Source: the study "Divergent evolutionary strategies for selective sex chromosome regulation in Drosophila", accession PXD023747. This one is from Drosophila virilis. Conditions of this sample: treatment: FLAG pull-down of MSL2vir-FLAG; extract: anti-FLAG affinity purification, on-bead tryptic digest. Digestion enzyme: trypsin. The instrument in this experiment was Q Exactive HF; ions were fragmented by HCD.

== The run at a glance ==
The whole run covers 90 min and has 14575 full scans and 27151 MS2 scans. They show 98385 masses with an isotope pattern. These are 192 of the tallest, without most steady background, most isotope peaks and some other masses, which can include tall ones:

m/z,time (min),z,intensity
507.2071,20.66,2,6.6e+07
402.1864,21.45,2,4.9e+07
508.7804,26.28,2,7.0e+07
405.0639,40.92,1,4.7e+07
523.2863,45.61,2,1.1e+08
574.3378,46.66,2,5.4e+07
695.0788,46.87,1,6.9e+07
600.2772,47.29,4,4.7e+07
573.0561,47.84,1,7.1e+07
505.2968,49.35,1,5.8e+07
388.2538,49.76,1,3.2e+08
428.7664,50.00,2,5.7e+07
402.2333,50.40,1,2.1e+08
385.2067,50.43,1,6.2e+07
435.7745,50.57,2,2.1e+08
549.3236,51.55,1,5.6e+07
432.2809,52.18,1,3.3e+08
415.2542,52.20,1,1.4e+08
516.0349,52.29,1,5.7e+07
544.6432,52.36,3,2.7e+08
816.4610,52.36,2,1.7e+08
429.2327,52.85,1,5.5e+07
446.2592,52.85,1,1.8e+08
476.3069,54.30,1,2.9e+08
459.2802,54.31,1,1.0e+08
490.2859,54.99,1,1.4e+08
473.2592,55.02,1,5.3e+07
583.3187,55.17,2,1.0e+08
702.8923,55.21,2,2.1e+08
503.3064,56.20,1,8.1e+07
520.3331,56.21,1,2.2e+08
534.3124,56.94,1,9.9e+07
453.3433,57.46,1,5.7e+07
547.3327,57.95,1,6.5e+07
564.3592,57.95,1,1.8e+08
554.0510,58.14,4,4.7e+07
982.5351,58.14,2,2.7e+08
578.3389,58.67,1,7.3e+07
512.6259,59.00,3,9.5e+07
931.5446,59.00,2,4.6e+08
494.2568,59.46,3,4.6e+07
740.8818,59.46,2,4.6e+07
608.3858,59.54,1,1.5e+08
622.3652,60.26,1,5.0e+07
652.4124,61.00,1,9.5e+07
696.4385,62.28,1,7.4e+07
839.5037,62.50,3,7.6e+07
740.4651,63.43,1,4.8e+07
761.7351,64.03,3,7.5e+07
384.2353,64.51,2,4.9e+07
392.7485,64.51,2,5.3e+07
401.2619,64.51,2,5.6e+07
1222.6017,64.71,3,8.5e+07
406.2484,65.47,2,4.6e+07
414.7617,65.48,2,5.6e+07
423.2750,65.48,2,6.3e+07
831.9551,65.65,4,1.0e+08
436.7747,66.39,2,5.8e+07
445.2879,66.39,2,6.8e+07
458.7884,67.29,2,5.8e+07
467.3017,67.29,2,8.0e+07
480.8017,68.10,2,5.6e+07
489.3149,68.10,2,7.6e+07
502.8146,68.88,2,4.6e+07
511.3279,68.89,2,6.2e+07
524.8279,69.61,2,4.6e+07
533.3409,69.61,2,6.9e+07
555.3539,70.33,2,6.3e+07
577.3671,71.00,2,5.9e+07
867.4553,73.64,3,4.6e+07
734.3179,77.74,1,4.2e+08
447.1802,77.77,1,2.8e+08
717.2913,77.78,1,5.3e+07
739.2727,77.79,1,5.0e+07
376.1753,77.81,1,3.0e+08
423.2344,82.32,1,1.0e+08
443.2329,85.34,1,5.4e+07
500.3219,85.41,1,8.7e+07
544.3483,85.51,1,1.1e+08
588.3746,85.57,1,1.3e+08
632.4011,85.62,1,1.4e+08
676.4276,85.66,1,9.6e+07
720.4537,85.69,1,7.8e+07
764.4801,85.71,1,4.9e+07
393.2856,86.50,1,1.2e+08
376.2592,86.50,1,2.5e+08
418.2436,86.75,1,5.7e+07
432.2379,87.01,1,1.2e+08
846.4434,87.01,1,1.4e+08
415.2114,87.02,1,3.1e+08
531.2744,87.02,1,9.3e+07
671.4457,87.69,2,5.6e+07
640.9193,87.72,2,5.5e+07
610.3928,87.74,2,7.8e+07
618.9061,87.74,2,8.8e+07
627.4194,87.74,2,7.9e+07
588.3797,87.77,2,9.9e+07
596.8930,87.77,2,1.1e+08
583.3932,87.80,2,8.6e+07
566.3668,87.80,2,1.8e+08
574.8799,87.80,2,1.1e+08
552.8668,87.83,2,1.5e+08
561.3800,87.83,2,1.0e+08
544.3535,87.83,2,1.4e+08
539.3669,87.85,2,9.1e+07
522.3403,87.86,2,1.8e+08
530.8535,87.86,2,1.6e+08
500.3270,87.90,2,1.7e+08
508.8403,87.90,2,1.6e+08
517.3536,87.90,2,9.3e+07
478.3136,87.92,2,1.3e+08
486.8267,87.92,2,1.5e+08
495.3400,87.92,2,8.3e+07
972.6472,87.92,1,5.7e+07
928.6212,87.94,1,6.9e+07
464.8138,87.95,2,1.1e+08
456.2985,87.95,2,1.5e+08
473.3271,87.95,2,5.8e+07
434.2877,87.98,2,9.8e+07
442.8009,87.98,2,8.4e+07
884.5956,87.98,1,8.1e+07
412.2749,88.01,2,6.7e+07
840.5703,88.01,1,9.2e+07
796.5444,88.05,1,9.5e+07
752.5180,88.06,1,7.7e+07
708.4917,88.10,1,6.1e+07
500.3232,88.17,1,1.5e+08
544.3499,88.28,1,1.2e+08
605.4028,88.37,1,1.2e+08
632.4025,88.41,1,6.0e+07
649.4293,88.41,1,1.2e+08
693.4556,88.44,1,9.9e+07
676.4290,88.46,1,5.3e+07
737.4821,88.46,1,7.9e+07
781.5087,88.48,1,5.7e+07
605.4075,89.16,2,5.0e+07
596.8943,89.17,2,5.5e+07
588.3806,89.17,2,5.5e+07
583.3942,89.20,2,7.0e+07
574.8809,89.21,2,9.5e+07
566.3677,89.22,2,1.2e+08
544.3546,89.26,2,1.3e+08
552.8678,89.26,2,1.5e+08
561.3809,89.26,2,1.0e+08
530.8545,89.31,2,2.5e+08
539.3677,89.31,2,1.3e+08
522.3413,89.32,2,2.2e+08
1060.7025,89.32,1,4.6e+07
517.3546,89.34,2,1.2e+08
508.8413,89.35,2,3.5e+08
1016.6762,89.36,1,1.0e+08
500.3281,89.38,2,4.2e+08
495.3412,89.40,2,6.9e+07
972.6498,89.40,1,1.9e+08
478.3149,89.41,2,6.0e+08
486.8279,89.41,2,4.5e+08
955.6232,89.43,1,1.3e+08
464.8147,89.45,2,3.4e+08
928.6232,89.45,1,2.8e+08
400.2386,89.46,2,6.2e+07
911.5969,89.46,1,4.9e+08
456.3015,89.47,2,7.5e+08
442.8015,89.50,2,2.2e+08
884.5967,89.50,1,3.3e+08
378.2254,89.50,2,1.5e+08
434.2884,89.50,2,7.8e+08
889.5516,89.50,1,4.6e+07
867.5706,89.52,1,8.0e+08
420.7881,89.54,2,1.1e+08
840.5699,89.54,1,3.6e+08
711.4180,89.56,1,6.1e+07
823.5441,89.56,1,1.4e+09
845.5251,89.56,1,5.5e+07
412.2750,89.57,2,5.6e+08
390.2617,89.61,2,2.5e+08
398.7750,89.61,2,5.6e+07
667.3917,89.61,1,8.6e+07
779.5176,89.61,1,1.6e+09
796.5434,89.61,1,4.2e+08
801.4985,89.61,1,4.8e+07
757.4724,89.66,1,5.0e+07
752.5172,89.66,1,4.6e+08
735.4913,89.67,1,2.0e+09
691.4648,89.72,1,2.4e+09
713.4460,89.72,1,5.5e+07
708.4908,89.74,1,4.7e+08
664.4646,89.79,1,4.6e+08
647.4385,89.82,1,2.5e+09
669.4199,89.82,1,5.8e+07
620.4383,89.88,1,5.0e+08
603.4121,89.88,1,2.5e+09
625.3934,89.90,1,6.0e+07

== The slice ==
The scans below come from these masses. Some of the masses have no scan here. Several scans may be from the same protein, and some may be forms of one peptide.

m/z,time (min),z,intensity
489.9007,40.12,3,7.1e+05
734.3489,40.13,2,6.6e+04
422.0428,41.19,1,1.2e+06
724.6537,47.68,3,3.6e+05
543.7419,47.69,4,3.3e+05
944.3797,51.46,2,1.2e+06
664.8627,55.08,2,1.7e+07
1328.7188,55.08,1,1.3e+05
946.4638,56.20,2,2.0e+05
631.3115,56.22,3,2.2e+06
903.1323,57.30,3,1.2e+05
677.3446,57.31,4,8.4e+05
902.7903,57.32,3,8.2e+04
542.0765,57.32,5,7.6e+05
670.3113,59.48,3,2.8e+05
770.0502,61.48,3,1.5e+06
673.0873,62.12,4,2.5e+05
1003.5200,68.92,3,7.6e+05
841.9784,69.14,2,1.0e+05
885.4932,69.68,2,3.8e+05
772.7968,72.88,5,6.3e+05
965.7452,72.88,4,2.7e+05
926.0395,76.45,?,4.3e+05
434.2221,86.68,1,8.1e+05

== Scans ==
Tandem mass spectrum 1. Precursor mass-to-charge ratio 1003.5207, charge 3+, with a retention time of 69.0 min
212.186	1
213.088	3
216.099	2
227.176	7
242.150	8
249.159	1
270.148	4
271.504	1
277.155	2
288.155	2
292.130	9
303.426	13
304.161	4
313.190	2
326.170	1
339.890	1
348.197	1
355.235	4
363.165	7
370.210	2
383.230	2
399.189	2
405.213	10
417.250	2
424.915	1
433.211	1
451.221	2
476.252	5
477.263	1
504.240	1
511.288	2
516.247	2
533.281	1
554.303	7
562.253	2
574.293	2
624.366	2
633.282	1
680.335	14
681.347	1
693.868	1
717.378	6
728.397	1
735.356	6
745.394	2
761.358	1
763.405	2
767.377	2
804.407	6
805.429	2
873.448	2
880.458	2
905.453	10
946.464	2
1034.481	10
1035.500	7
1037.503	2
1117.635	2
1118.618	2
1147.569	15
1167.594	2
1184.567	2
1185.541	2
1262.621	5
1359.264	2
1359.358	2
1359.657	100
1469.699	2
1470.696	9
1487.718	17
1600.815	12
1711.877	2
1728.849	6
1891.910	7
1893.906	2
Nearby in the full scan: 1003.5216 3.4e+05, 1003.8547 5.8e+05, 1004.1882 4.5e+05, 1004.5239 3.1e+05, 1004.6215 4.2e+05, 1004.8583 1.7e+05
Best hit: LLQSSLYAQLYQLQPDIETSYHIER
Confidence in the match: high
Source protein: Msl-2, isoform A (Dvir\msl-2, B4LSG7)
What each peak is: 213.088: internal PD | 216.099: internal QS | 227.176: b(2) | 242.150: internal LQ | 249.159: internal LY-CO | 270.148: internal SSL-H2O | 277.155: internal LY | 288.155: internal SSL | 292.130: internal YQ | 304.161: y(2) | 313.190: internal AQL | 326.170: internal PDI | 355.235: b(3) | 363.165: internal YAQ | 370.210: internal QLQ | 405.213: internal QLY | 417.250: y(3) | 451.221: internal SSLY | 476.252: internal LYAQ | 511.288: b(5)-H2O | 554.303: y(4) | 574.293: y(9)^2 | 624.366: b(6)-H2O | 680.335: y(11)^2 | 717.378: y(5) | 735.356: y(12)-H2O^2 | 804.407: y(6) | 905.453: y(7) | 946.464: y(15)^2 | 1034.481: y(8) | 1117.635: b(10) | 1147.569: y(9) | 1262.621: y(10) | 1359.657: y(11) | 1469.699: y(12)-H2O | 1470.696: y(12)-NH3 | 1487.718: y(12) | 1600.815: y(13) | 1728.849: y(14) | 1891.910: y(15)

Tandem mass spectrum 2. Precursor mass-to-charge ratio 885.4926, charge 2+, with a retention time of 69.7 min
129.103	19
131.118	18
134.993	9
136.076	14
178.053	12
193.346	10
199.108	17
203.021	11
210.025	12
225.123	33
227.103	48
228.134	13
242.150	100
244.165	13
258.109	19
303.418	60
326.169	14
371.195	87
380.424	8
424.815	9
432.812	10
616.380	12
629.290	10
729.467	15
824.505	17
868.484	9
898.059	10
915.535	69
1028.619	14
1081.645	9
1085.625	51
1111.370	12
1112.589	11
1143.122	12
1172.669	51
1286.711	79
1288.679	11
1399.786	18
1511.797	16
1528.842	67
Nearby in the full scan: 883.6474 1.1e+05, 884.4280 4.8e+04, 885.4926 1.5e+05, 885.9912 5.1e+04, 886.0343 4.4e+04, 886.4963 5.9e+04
Best hit: IQELNSGIGELRQLLS
Confidence in the match: high
Source protein: Msl-2, isoform A (Dvir\msl-2, B4LSG7)
What each peak is: 225.123: b(2)-NH3 | 228.134: internal LN | 242.150: b(2) | 258.109: internal QE | 371.195: b(3) | 616.380: y(5) | 729.467: y(6) | 915.535: y(8) | 1028.619: y(9) | 1085.625: y(10) | 1172.669: y(11) | 1286.711: y(12) | 1399.786: y(13) | 1511.797: y(14)-NH3 | 1528.842: y(14)

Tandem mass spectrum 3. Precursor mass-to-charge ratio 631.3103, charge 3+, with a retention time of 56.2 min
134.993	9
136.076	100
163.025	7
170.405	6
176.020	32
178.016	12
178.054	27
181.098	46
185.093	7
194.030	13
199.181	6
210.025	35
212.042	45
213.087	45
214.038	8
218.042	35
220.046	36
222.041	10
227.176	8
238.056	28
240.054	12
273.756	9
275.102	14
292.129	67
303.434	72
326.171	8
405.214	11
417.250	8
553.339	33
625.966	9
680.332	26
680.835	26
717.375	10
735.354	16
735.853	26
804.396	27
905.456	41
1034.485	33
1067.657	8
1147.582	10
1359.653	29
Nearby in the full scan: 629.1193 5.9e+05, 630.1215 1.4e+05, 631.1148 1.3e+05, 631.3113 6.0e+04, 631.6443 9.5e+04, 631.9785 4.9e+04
Compared with scan 1, the neutral mass is about 1116.63 Da lighter. Shared peaks include that scan's y(3), y(5), y(6), y(7), y(8), y(9), y(11) and y(11)^2.
Best hit: YQLQPDIETSYHIER
Confidence in the match: high
Source protein: Msl-2, isoform A (Dvir\msl-2, B4LSG7)
What each peak is: 136.076: immonium Y | 185.093: internal PD-CO | 213.087: internal PD | 275.102: b(2)-NH3 | 292.129: b(2) | 326.171: internal PDI | 405.214: b(3) | 417.250: y(3) | 680.332: y(11)^2 | 680.835: y(11)^2+i | 717.375: y(5) | 735.354: y(12)-H2O^2 | 735.853: y(12)-NH3^2 | 804.396: y(6) | 905.456: y(7) | 1034.485: y(8) | 1147.582: y(9) | 1359.653: y(11)

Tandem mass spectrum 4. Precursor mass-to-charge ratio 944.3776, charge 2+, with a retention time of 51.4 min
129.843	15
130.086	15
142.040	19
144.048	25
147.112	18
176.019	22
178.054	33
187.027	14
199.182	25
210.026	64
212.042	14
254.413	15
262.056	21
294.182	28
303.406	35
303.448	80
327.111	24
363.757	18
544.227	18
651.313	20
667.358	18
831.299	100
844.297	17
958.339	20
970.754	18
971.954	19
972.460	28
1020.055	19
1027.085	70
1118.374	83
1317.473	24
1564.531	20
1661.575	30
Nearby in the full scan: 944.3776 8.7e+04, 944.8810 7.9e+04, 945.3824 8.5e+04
Best hit: LLPSC(cam)AQC(cam)NDC(cam)C(cam)DFK
Confidence in the match: high
Source protein: Msl-2, isoform A (Dvir\msl-2, B4LSG7)
What each peak is: 130.086: y(1)-NH3 | 147.112: y(1) | 199.182: a(2) | 294.182: y(2) | 831.299: y(13)^2 | 844.297: y(6) | 958.339: y(7) | 1118.374: y(8) | 1317.473: y(10) | 1564.531: y(12) | 1661.575: y(13)

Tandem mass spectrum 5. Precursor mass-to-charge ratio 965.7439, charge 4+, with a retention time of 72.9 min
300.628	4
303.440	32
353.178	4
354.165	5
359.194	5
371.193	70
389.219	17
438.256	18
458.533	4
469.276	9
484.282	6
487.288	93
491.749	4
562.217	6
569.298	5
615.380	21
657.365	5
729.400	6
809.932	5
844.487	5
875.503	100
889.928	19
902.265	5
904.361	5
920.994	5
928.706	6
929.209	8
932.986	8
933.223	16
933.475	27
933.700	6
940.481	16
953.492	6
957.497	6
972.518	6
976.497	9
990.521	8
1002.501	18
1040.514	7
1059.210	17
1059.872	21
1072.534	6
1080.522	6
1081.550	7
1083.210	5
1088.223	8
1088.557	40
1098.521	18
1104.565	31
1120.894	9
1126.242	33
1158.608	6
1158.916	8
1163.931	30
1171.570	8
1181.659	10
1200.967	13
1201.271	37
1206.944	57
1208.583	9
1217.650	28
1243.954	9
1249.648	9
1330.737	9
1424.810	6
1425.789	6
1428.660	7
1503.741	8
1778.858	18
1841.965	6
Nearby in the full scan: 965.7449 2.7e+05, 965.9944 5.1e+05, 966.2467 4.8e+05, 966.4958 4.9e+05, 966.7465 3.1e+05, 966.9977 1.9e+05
Best hit: IQELNSGIGELRQLLSC(cam)AVC(cam)C(cam)QLLNDPYKPKDK
Confidence in the match: high
Source protein: Msl-2, isoform A (Dvir\msl-2, B4LSG7)
What each peak is: 353.178: b(3)-H2O | 354.165: b(3)-NH3 | 371.193: b(3) | 389.219: internal PYK | 438.256: y(7)^2 | 469.276: y(4)-H2O | 484.282: b(4) | 487.288: y(4) | 615.380: y(5) | 657.365: y(11)-NH3^2 | 809.932: y(13)^2 | 875.503: y(7) | 889.928: y(14)^2 | 940.481: y(23)^3 | 972.518: y(8)-H2O | 990.521: y(8) | 1002.501: y(25)^3 | 1059.210: y(27)^3 | 1088.223: y(28)^3 | 1098.521: y(18)^2 | 1104.565: y(9) | 1126.242: y(29)^3 | 1163.931: y(30)^3 | 1206.944: y(31)^3 | 1217.650: y(10) | 1249.648: y(32)^3 | 1330.737: y(11) | 1778.858: y(14)

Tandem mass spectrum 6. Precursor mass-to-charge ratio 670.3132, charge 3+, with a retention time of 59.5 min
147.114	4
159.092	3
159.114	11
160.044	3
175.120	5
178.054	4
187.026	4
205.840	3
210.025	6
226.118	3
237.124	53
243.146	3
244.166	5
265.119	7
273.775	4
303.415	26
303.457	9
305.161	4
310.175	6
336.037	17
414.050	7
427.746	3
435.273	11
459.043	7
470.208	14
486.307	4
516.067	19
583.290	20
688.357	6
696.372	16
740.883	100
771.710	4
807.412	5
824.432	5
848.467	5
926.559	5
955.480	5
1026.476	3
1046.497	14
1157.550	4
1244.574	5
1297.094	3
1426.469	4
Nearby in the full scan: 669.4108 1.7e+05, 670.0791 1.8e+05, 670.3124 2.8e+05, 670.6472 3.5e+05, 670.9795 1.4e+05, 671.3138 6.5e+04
Best hit: TYEENKSMAMQLLC(cam)YK
Confidence in the match: high
Source protein: Msl-2, isoform A (Dvir\msl-2, B4LSG7)
What each peak is: 147.114: y(1) | 237.124: a(2) | 265.119: b(2) | 310.175: y(2) | 470.208: y(3) | 583.290: y(4) | 696.372: y(5) | 807.412: y(6)-NH3 | 824.432: y(6) | 955.480: y(7) | 1157.550: y(9) | 1244.574: y(10)

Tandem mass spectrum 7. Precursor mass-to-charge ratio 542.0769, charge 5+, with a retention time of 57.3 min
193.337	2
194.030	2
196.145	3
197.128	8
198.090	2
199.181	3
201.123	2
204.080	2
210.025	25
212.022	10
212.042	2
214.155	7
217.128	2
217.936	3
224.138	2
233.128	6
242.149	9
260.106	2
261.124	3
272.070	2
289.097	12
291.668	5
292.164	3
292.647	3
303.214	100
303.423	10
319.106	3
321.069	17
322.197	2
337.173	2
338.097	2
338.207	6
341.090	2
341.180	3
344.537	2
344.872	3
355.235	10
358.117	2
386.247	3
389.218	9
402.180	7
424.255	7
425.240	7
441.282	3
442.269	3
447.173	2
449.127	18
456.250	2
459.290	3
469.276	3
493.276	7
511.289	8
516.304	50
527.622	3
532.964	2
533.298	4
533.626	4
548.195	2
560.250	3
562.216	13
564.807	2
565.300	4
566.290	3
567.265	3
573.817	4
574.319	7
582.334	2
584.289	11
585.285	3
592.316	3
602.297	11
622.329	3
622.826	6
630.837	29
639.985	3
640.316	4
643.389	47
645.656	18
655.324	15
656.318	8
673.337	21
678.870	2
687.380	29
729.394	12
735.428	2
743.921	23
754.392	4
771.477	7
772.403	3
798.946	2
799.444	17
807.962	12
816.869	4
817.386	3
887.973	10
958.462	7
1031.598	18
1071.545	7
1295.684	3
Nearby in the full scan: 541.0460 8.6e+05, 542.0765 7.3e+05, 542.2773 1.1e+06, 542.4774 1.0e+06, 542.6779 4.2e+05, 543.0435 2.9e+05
Best hit: QLLSC(cam)AVC(cam)C(cam)QLLNDPYKPKDKR
Confidence in the match: high
Source protein: Msl-2, isoform A (Dvir\msl-2, B4LSG7)
What each peak is: 201.123: internal LS | 214.155: a(2) | 224.138: b(2)-H2O | 233.128: internal PY-CO | 242.149: b(2) | 260.106: internal VC(cam) | 261.124: internal PY | 289.097: internal C(cam)Q | 292.164: internal YK | 303.214: y(2) | 319.106: internal SC(cam)A | 321.069: internal C(cam)C(cam) | 322.197: y(5)^2 | 338.207: b(3)-NH3 | 341.180: internal PKD | 344.537: y(8)^3 | 344.872: y(8)^3+i | 355.235: b(3) | 386.247: y(6)^2 | 389.218: internal PYK | 402.180: internal C(cam)QL | 424.255: b(4)-H2O | 425.240: b(4)-NH3 | 442.269: b(4) | 449.127: internal C(cam)C(cam)Q | 469.276: internal QLLN | 516.304: y(8)^2 | 548.195: internal VC(cam)C(cam)Q | 564.807: y(9)-H2O^2 | 565.300: y(9)-NH3^2 | 573.817: y(9)^2 | 584.289: b(5)-H2O | 592.316: y(14)^3 | 602.297: b(5) | 622.329: y(10)-NH3^2 | 630.837: y(10)^2 | 643.389: y(5) | 645.656: y(15)^3 | 655.324: b(6)-H2O | 673.337: b(6) | 678.870: y(11)-NH3^2 | 687.380: y(11)^2 | 729.394: internal PYKPKD | 743.921: y(12)^2 | 754.392: b(7)-H2O | 771.477: y(6) | 772.403: b(7) | 798.946: y(13)-H2O^2 | 799.444: y(13)-NH3^2 | 807.962: y(13)^2 | 887.973: y(14)^2 | 1031.598: y(8)

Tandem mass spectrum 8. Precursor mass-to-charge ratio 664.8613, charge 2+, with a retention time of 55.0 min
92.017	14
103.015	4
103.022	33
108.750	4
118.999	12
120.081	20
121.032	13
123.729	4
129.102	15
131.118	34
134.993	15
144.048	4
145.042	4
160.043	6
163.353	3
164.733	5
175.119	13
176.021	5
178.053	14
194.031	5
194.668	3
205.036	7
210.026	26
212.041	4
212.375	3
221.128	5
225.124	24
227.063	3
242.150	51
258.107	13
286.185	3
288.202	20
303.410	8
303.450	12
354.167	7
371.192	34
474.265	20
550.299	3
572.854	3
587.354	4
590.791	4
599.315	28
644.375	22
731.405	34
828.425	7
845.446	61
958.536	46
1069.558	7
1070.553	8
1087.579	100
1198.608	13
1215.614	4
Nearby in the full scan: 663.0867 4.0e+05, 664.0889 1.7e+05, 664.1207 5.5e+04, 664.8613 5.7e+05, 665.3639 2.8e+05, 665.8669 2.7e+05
Against scan 2, this peptide measures about 441.26 Da lighter. The peaks in common include scan 2's b(2) and b(3). Shifted by that mass: scan 2's y(5) to 175.119 (y(1) here), y(6) to 288.202 (y(2) here), y(8) to 474.265 (y(4) here), y(9) to 587.354 (y(5) here), y(10) to 644.375 (y(6) here).
Best hit: IQELNSGIGELR
Confidence in the match: high
Source protein: Msl-2, isoform A (Dvir\msl-2, B4LSG7)
What each peak is: 175.119: y(1) | 225.124: b(2)-NH3 | 242.150: b(2) | 258.107: internal QE | 288.202: y(2) | 354.167: b(3)-NH3 | 371.192: b(3) | 474.265: y(4) | 587.354: y(5) | 599.315: y(11)-H2O^2 | 644.375: y(6) | 731.405: y(7) | 828.425: y(8)-NH3 | 845.446: y(8) | 958.536: y(9) | 1069.558: y(10)-H2O | 1070.553: y(10)-NH3 | 1087.579: y(10) | 1198.608: y(11)-NH3 | 1215.614: y(11)

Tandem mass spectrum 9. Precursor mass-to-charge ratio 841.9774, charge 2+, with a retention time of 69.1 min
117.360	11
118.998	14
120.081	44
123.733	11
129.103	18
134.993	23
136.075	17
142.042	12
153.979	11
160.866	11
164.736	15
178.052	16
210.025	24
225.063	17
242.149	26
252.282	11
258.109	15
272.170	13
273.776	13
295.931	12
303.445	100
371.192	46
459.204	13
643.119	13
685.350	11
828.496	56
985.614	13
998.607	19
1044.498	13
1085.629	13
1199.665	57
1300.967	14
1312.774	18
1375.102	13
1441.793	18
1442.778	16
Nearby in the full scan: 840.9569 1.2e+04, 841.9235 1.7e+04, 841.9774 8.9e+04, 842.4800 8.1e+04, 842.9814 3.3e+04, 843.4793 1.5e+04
Compared with scan 2, the neutral mass is about 87.03 Da lighter. Recurring here: that scan's b(2) and b(3). Shifted by that mass: scan 2's y(8) to 828.496 (y(7) here), y(10) to 998.607 (y(9) here), y(11) to 1085.629 (y(10) here), y(12) to 1199.665 (y(11) here), y(13) to 1312.774 (y(12) here).
Best hit: IQELNSGIGELRQLL
Confidence in the match: fairly high
Source protein: Msl-2, isoform A (Dvir\msl-2, B4LSG7)
What each peak is: 242.149: b(2) | 371.192: b(3) | 685.350: b(6) | 828.496: y(7) | 998.607: y(9) | 1085.629: y(10) | 1199.665: y(11) | 1312.774: y(12) | 1441.793: y(13)

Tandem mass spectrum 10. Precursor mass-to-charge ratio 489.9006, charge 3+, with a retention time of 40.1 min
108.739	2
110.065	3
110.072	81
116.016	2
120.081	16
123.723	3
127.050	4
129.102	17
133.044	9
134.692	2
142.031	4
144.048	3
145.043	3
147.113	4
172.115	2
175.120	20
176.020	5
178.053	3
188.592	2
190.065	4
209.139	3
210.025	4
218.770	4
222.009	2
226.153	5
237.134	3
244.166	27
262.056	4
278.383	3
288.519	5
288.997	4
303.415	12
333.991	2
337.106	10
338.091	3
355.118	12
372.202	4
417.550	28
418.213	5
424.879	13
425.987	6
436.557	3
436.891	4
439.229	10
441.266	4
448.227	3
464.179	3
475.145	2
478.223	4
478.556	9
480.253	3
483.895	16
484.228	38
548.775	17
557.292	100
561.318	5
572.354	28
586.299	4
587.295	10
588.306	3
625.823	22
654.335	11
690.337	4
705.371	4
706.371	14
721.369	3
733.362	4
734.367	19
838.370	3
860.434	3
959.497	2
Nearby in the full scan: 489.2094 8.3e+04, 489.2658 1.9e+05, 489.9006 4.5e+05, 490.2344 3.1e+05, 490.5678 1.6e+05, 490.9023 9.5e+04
Best hit: C(cam)GHHVC(cam)RLC(cam)LR
Confidence in the match: high
Source protein: Msl-2, isoform A (Dvir\msl-2, B4LSG7)
What each peak is: 110.072: immonium H | 133.044: a(1) | 175.120: y(1) | 190.065: a(2) | 209.139: internal HV-CO | 237.134: internal HV | 337.106: b(3)-H2O | 355.118: b(3) | 417.550: y(9)^3 | 436.557: y(10)^3 | 436.891: y(10)^3+i | 439.229: y(6)^2 | 480.253: y(7)-NH3^2 | 483.895: p-H2O^3 | 484.228: p-NH3^3 | 548.775: y(8)-NH3^2 | 557.292: y(8)^2 | 561.318: y(4) | 625.823: y(9)^2 | 654.335: y(10)^2 | 959.497: y(7)-NH3

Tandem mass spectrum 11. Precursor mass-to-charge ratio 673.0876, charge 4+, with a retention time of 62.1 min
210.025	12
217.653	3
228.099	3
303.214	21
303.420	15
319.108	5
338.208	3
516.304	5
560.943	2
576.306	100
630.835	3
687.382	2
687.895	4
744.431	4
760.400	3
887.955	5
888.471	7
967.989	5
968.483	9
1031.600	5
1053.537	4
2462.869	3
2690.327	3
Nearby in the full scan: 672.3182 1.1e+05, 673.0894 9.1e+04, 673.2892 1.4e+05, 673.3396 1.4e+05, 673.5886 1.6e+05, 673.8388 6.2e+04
Relative to scan 7, this peptide measures about 17.03 Da lighter. Shared peaks include that scan's y(2), y(8), y(8)^2, y(10)^2 and y(11)^2. Moved by the same mass: that scan's b(3) to 338.208.
Best hit: (pyro)-QLLSC(cam)AVC(cam)C(cam)QLLNDPYKPKDKR
Confidence in the match: fairly high
Source protein: Msl-2, isoform A (Dvir\msl-2, B4LSG7)
What each peak is: 303.214: y(2) | 319.108: internal SC(cam)A | 338.208: b(3) | 516.304: y(8)^2 | 630.835: y(10)^2 | 687.382: y(11)^2 | 967.989: y(15)^2 | 968.483: y(15)^2+i | 1031.600: y(8)

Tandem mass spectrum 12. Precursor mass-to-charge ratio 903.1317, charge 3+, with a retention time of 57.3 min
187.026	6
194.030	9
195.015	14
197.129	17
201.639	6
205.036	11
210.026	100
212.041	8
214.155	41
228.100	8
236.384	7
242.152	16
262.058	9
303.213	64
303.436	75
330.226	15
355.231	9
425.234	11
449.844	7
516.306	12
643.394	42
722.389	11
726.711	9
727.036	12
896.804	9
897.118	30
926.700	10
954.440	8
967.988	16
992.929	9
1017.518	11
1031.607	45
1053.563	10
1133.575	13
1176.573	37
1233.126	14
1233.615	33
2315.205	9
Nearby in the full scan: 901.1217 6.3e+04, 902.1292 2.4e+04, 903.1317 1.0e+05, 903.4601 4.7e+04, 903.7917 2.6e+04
Best hit: QLLSC(cam)AVC(cam)C(cam)QLLNDPYKPKDKR as its M+1 isotope
Confidence in the match: fairly high
Source protein: Msl-2, isoform A (Dvir\msl-2, B4LSG7)
What each peak is: 214.155: a(2) | 242.152: b(2) | 303.213: y(2) | 355.231: b(3) | 425.234: b(4)-NH3 | 516.306: y(8)^2 | 643.394: y(5) | 896.804: p-H2O^3 | 897.118: p-NH3^3 | 967.988: y(15)^2 | 1017.518: y(16)^2 | 1031.607: y(8) | 1176.573: y(19)^2 | 1233.126: y(20)^2

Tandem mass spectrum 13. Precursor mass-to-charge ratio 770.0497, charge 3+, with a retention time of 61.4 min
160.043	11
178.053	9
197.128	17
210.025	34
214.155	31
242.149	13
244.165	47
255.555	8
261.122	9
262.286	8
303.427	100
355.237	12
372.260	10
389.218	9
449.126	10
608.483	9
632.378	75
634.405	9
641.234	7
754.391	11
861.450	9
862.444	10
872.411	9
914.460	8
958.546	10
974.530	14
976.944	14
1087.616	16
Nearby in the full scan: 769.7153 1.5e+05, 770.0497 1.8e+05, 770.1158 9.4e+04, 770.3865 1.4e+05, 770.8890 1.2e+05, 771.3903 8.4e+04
Best hit: QLLSC(cam)AVC(cam)C(cam)QLLNDPYKPK as its M+1 isotope
Confidence in the match: fairly high
Source protein: Msl-2, isoform A (Dvir\msl-2, B4LSG7)
What each peak is: 214.155: a(2) | 242.149: b(2) | 244.165: y(2) | 261.122: internal PY | 355.237: b(3) | 372.260: y(3) | 389.218: internal PYK | 449.126: internal C(cam)C(cam)Q | 632.378: y(5) | 754.391: b(7)-H2O | 861.450: y(7) | 974.530: y(8) | 976.944: y(16)^2 | 1087.616: y(9)

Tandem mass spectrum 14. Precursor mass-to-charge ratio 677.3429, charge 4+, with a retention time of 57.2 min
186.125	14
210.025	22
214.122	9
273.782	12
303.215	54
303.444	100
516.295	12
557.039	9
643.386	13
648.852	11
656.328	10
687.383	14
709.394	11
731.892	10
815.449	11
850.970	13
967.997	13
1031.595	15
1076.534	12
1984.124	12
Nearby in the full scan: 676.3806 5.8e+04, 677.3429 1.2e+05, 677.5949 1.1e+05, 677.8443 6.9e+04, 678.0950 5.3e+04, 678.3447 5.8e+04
Same neutral mass as scan 7, in a different charge state and at about the same time. Recurring here: scan 7's y(2), y(5), y(8), y(8)^2 and y(11)^2.
Best hit: QLLSC(cam)AVC(cam)C(cam)QLLNDPYKPKDKR
Confidence in the match: low
Source protein: Msl-2, isoform A (Dvir\msl-2, B4LSG7), if the peptide is right
What each peak is: 303.215: y(2) | 516.295: y(8)^2 | 643.386: y(5) | 687.383: y(11)^2 | 967.997: y(15)^2 | 1031.595: y(8)

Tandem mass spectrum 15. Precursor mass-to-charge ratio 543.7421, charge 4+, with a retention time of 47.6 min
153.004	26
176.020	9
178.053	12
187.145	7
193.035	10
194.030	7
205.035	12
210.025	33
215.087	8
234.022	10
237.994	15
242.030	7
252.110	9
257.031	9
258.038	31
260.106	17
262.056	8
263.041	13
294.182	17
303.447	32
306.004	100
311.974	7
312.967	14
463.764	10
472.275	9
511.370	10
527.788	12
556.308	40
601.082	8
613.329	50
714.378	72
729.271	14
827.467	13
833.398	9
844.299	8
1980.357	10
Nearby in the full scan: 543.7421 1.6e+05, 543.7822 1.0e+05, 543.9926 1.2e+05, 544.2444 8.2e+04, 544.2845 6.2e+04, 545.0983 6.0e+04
Best hit: KRLLPSC(cam)AQC(cam)NDC(cam)C(cam)DFK
Confidence in the match: fairly high
Source protein: Msl-2, isoform A (Dvir\msl-2, B4LSG7)
What each peak is: 294.182: y(2) | 463.764: b(8)^2 | 511.370: b(4) | 527.788: b(9)^2 | 729.271: y(5) | 844.299: y(6)

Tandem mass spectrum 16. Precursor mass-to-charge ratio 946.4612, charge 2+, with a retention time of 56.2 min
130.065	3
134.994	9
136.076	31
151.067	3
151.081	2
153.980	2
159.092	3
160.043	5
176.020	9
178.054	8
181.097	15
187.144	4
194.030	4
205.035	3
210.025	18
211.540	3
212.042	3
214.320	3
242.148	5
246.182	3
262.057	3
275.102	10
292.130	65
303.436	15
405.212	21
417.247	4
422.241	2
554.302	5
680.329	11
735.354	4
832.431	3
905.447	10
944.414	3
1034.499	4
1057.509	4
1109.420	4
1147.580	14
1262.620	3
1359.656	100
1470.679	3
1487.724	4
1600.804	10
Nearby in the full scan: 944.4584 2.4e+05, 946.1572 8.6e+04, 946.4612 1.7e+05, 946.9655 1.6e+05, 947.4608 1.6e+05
The same neutral mass as scan 3, at another charge and at about the same time. Shared peaks include scan 3's b(2), b(3), y(3), y(7), y(8), y(9), y(11) and y(11)^2.
Best hit: YQLQPDIETSYHIER
Confidence in the match: high
Source protein: Msl-2, isoform A (Dvir\msl-2, B4LSG7)
What each peak is: 136.076: immonium Y | 242.148: internal QL | 275.102: b(2)-NH3 | 292.130: b(2) | 405.212: b(3) | 417.247: y(3) | 554.302: y(4) | 680.329: y(11)^2 | 735.354: y(12)-H2O^2 | 905.447: y(7) | 1034.499: y(8) | 1147.580: y(9) | 1262.620: y(10) | 1359.656: y(11) | 1470.679: y(12)-NH3 | 1487.724: y(12) | 1600.804: y(13)

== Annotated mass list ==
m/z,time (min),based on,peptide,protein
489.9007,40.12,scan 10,C(cam)GHHVC(cam)RLC(cam)LR,Dvir\msl-2
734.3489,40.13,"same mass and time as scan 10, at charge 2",C(cam)GHHVC(cam)RLC(cam)LR,Dvir\msl-2
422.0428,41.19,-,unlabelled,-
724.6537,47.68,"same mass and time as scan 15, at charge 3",KRLLPSC(cam)AQC(cam)NDC(cam)C(cam)DFK,Dvir\msl-2
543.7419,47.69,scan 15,KRLLPSC(cam)AQC(cam)NDC(cam)C(cam)DFK,Dvir\msl-2
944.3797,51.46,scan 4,LLPSC(cam)AQC(cam)NDC(cam)C(cam)DFK,Dvir\msl-2
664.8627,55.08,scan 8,IQELNSGIGELR,Dvir\msl-2
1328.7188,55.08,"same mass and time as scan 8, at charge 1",IQELNSGIGELR,Dvir\msl-2
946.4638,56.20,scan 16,YQLQPDIETSYHIER,Dvir\msl-2
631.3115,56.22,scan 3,YQLQPDIETSYHIER,Dvir\msl-2
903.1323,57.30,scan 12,QLLSC(cam)AVC(cam)C(cam)QLLNDPYKPKDKR as its M+1 isotope,Dvir\msl-2
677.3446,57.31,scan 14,QLLSC(cam)AVC(cam)C(cam)QLLNDPYKPKDKR (uncertain),"Dvir\msl-2, if the peptide is right"
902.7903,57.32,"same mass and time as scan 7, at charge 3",QLLSC(cam)AVC(cam)C(cam)QLLNDPYKPKDKR,Dvir\msl-2
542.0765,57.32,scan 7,QLLSC(cam)AVC(cam)C(cam)QLLNDPYKPKDKR,Dvir\msl-2
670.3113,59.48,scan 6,TYEENKSMAMQLLC(cam)YK,Dvir\msl-2
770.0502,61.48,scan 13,QLLSC(cam)AVC(cam)C(cam)QLLNDPYKPK as its M+1 isotope,Dvir\msl-2
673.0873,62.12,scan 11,(pyro)-QLLSC(cam)AVC(cam)C(cam)QLLNDPYKPKDKR,Dvir\msl-2
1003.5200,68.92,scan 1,LLQSSLYAQLYQLQPDIETSYHIER,Dvir\msl-2
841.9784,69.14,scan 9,IQELNSGIGELRQLL,Dvir\msl-2
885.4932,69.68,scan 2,IQELNSGIGELRQLLS,Dvir\msl-2
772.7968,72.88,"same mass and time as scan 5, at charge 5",IQELNSGIGELRQLLSC(cam)AVC(cam)C(cam)QLLNDPYKPKDK,Dvir\msl-2
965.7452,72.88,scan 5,IQELNSGIGELRQLLSC(cam)AVC(cam)C(cam)QLLNDPYKPKDK,Dvir\msl-2
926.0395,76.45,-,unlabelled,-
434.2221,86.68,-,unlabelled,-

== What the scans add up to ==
- Scans 1, 2, 3, 4, 5, 6, 7, 8, 9, 10, 11, 12, 13, 15 and 16: 12 peptides of Msl-2, isoform A (Dvir\msl-2, B4LSG7). These scans cover residues 26-70, 73-105 and 111-135 of its 812 residues. Scan 14 may belong here too.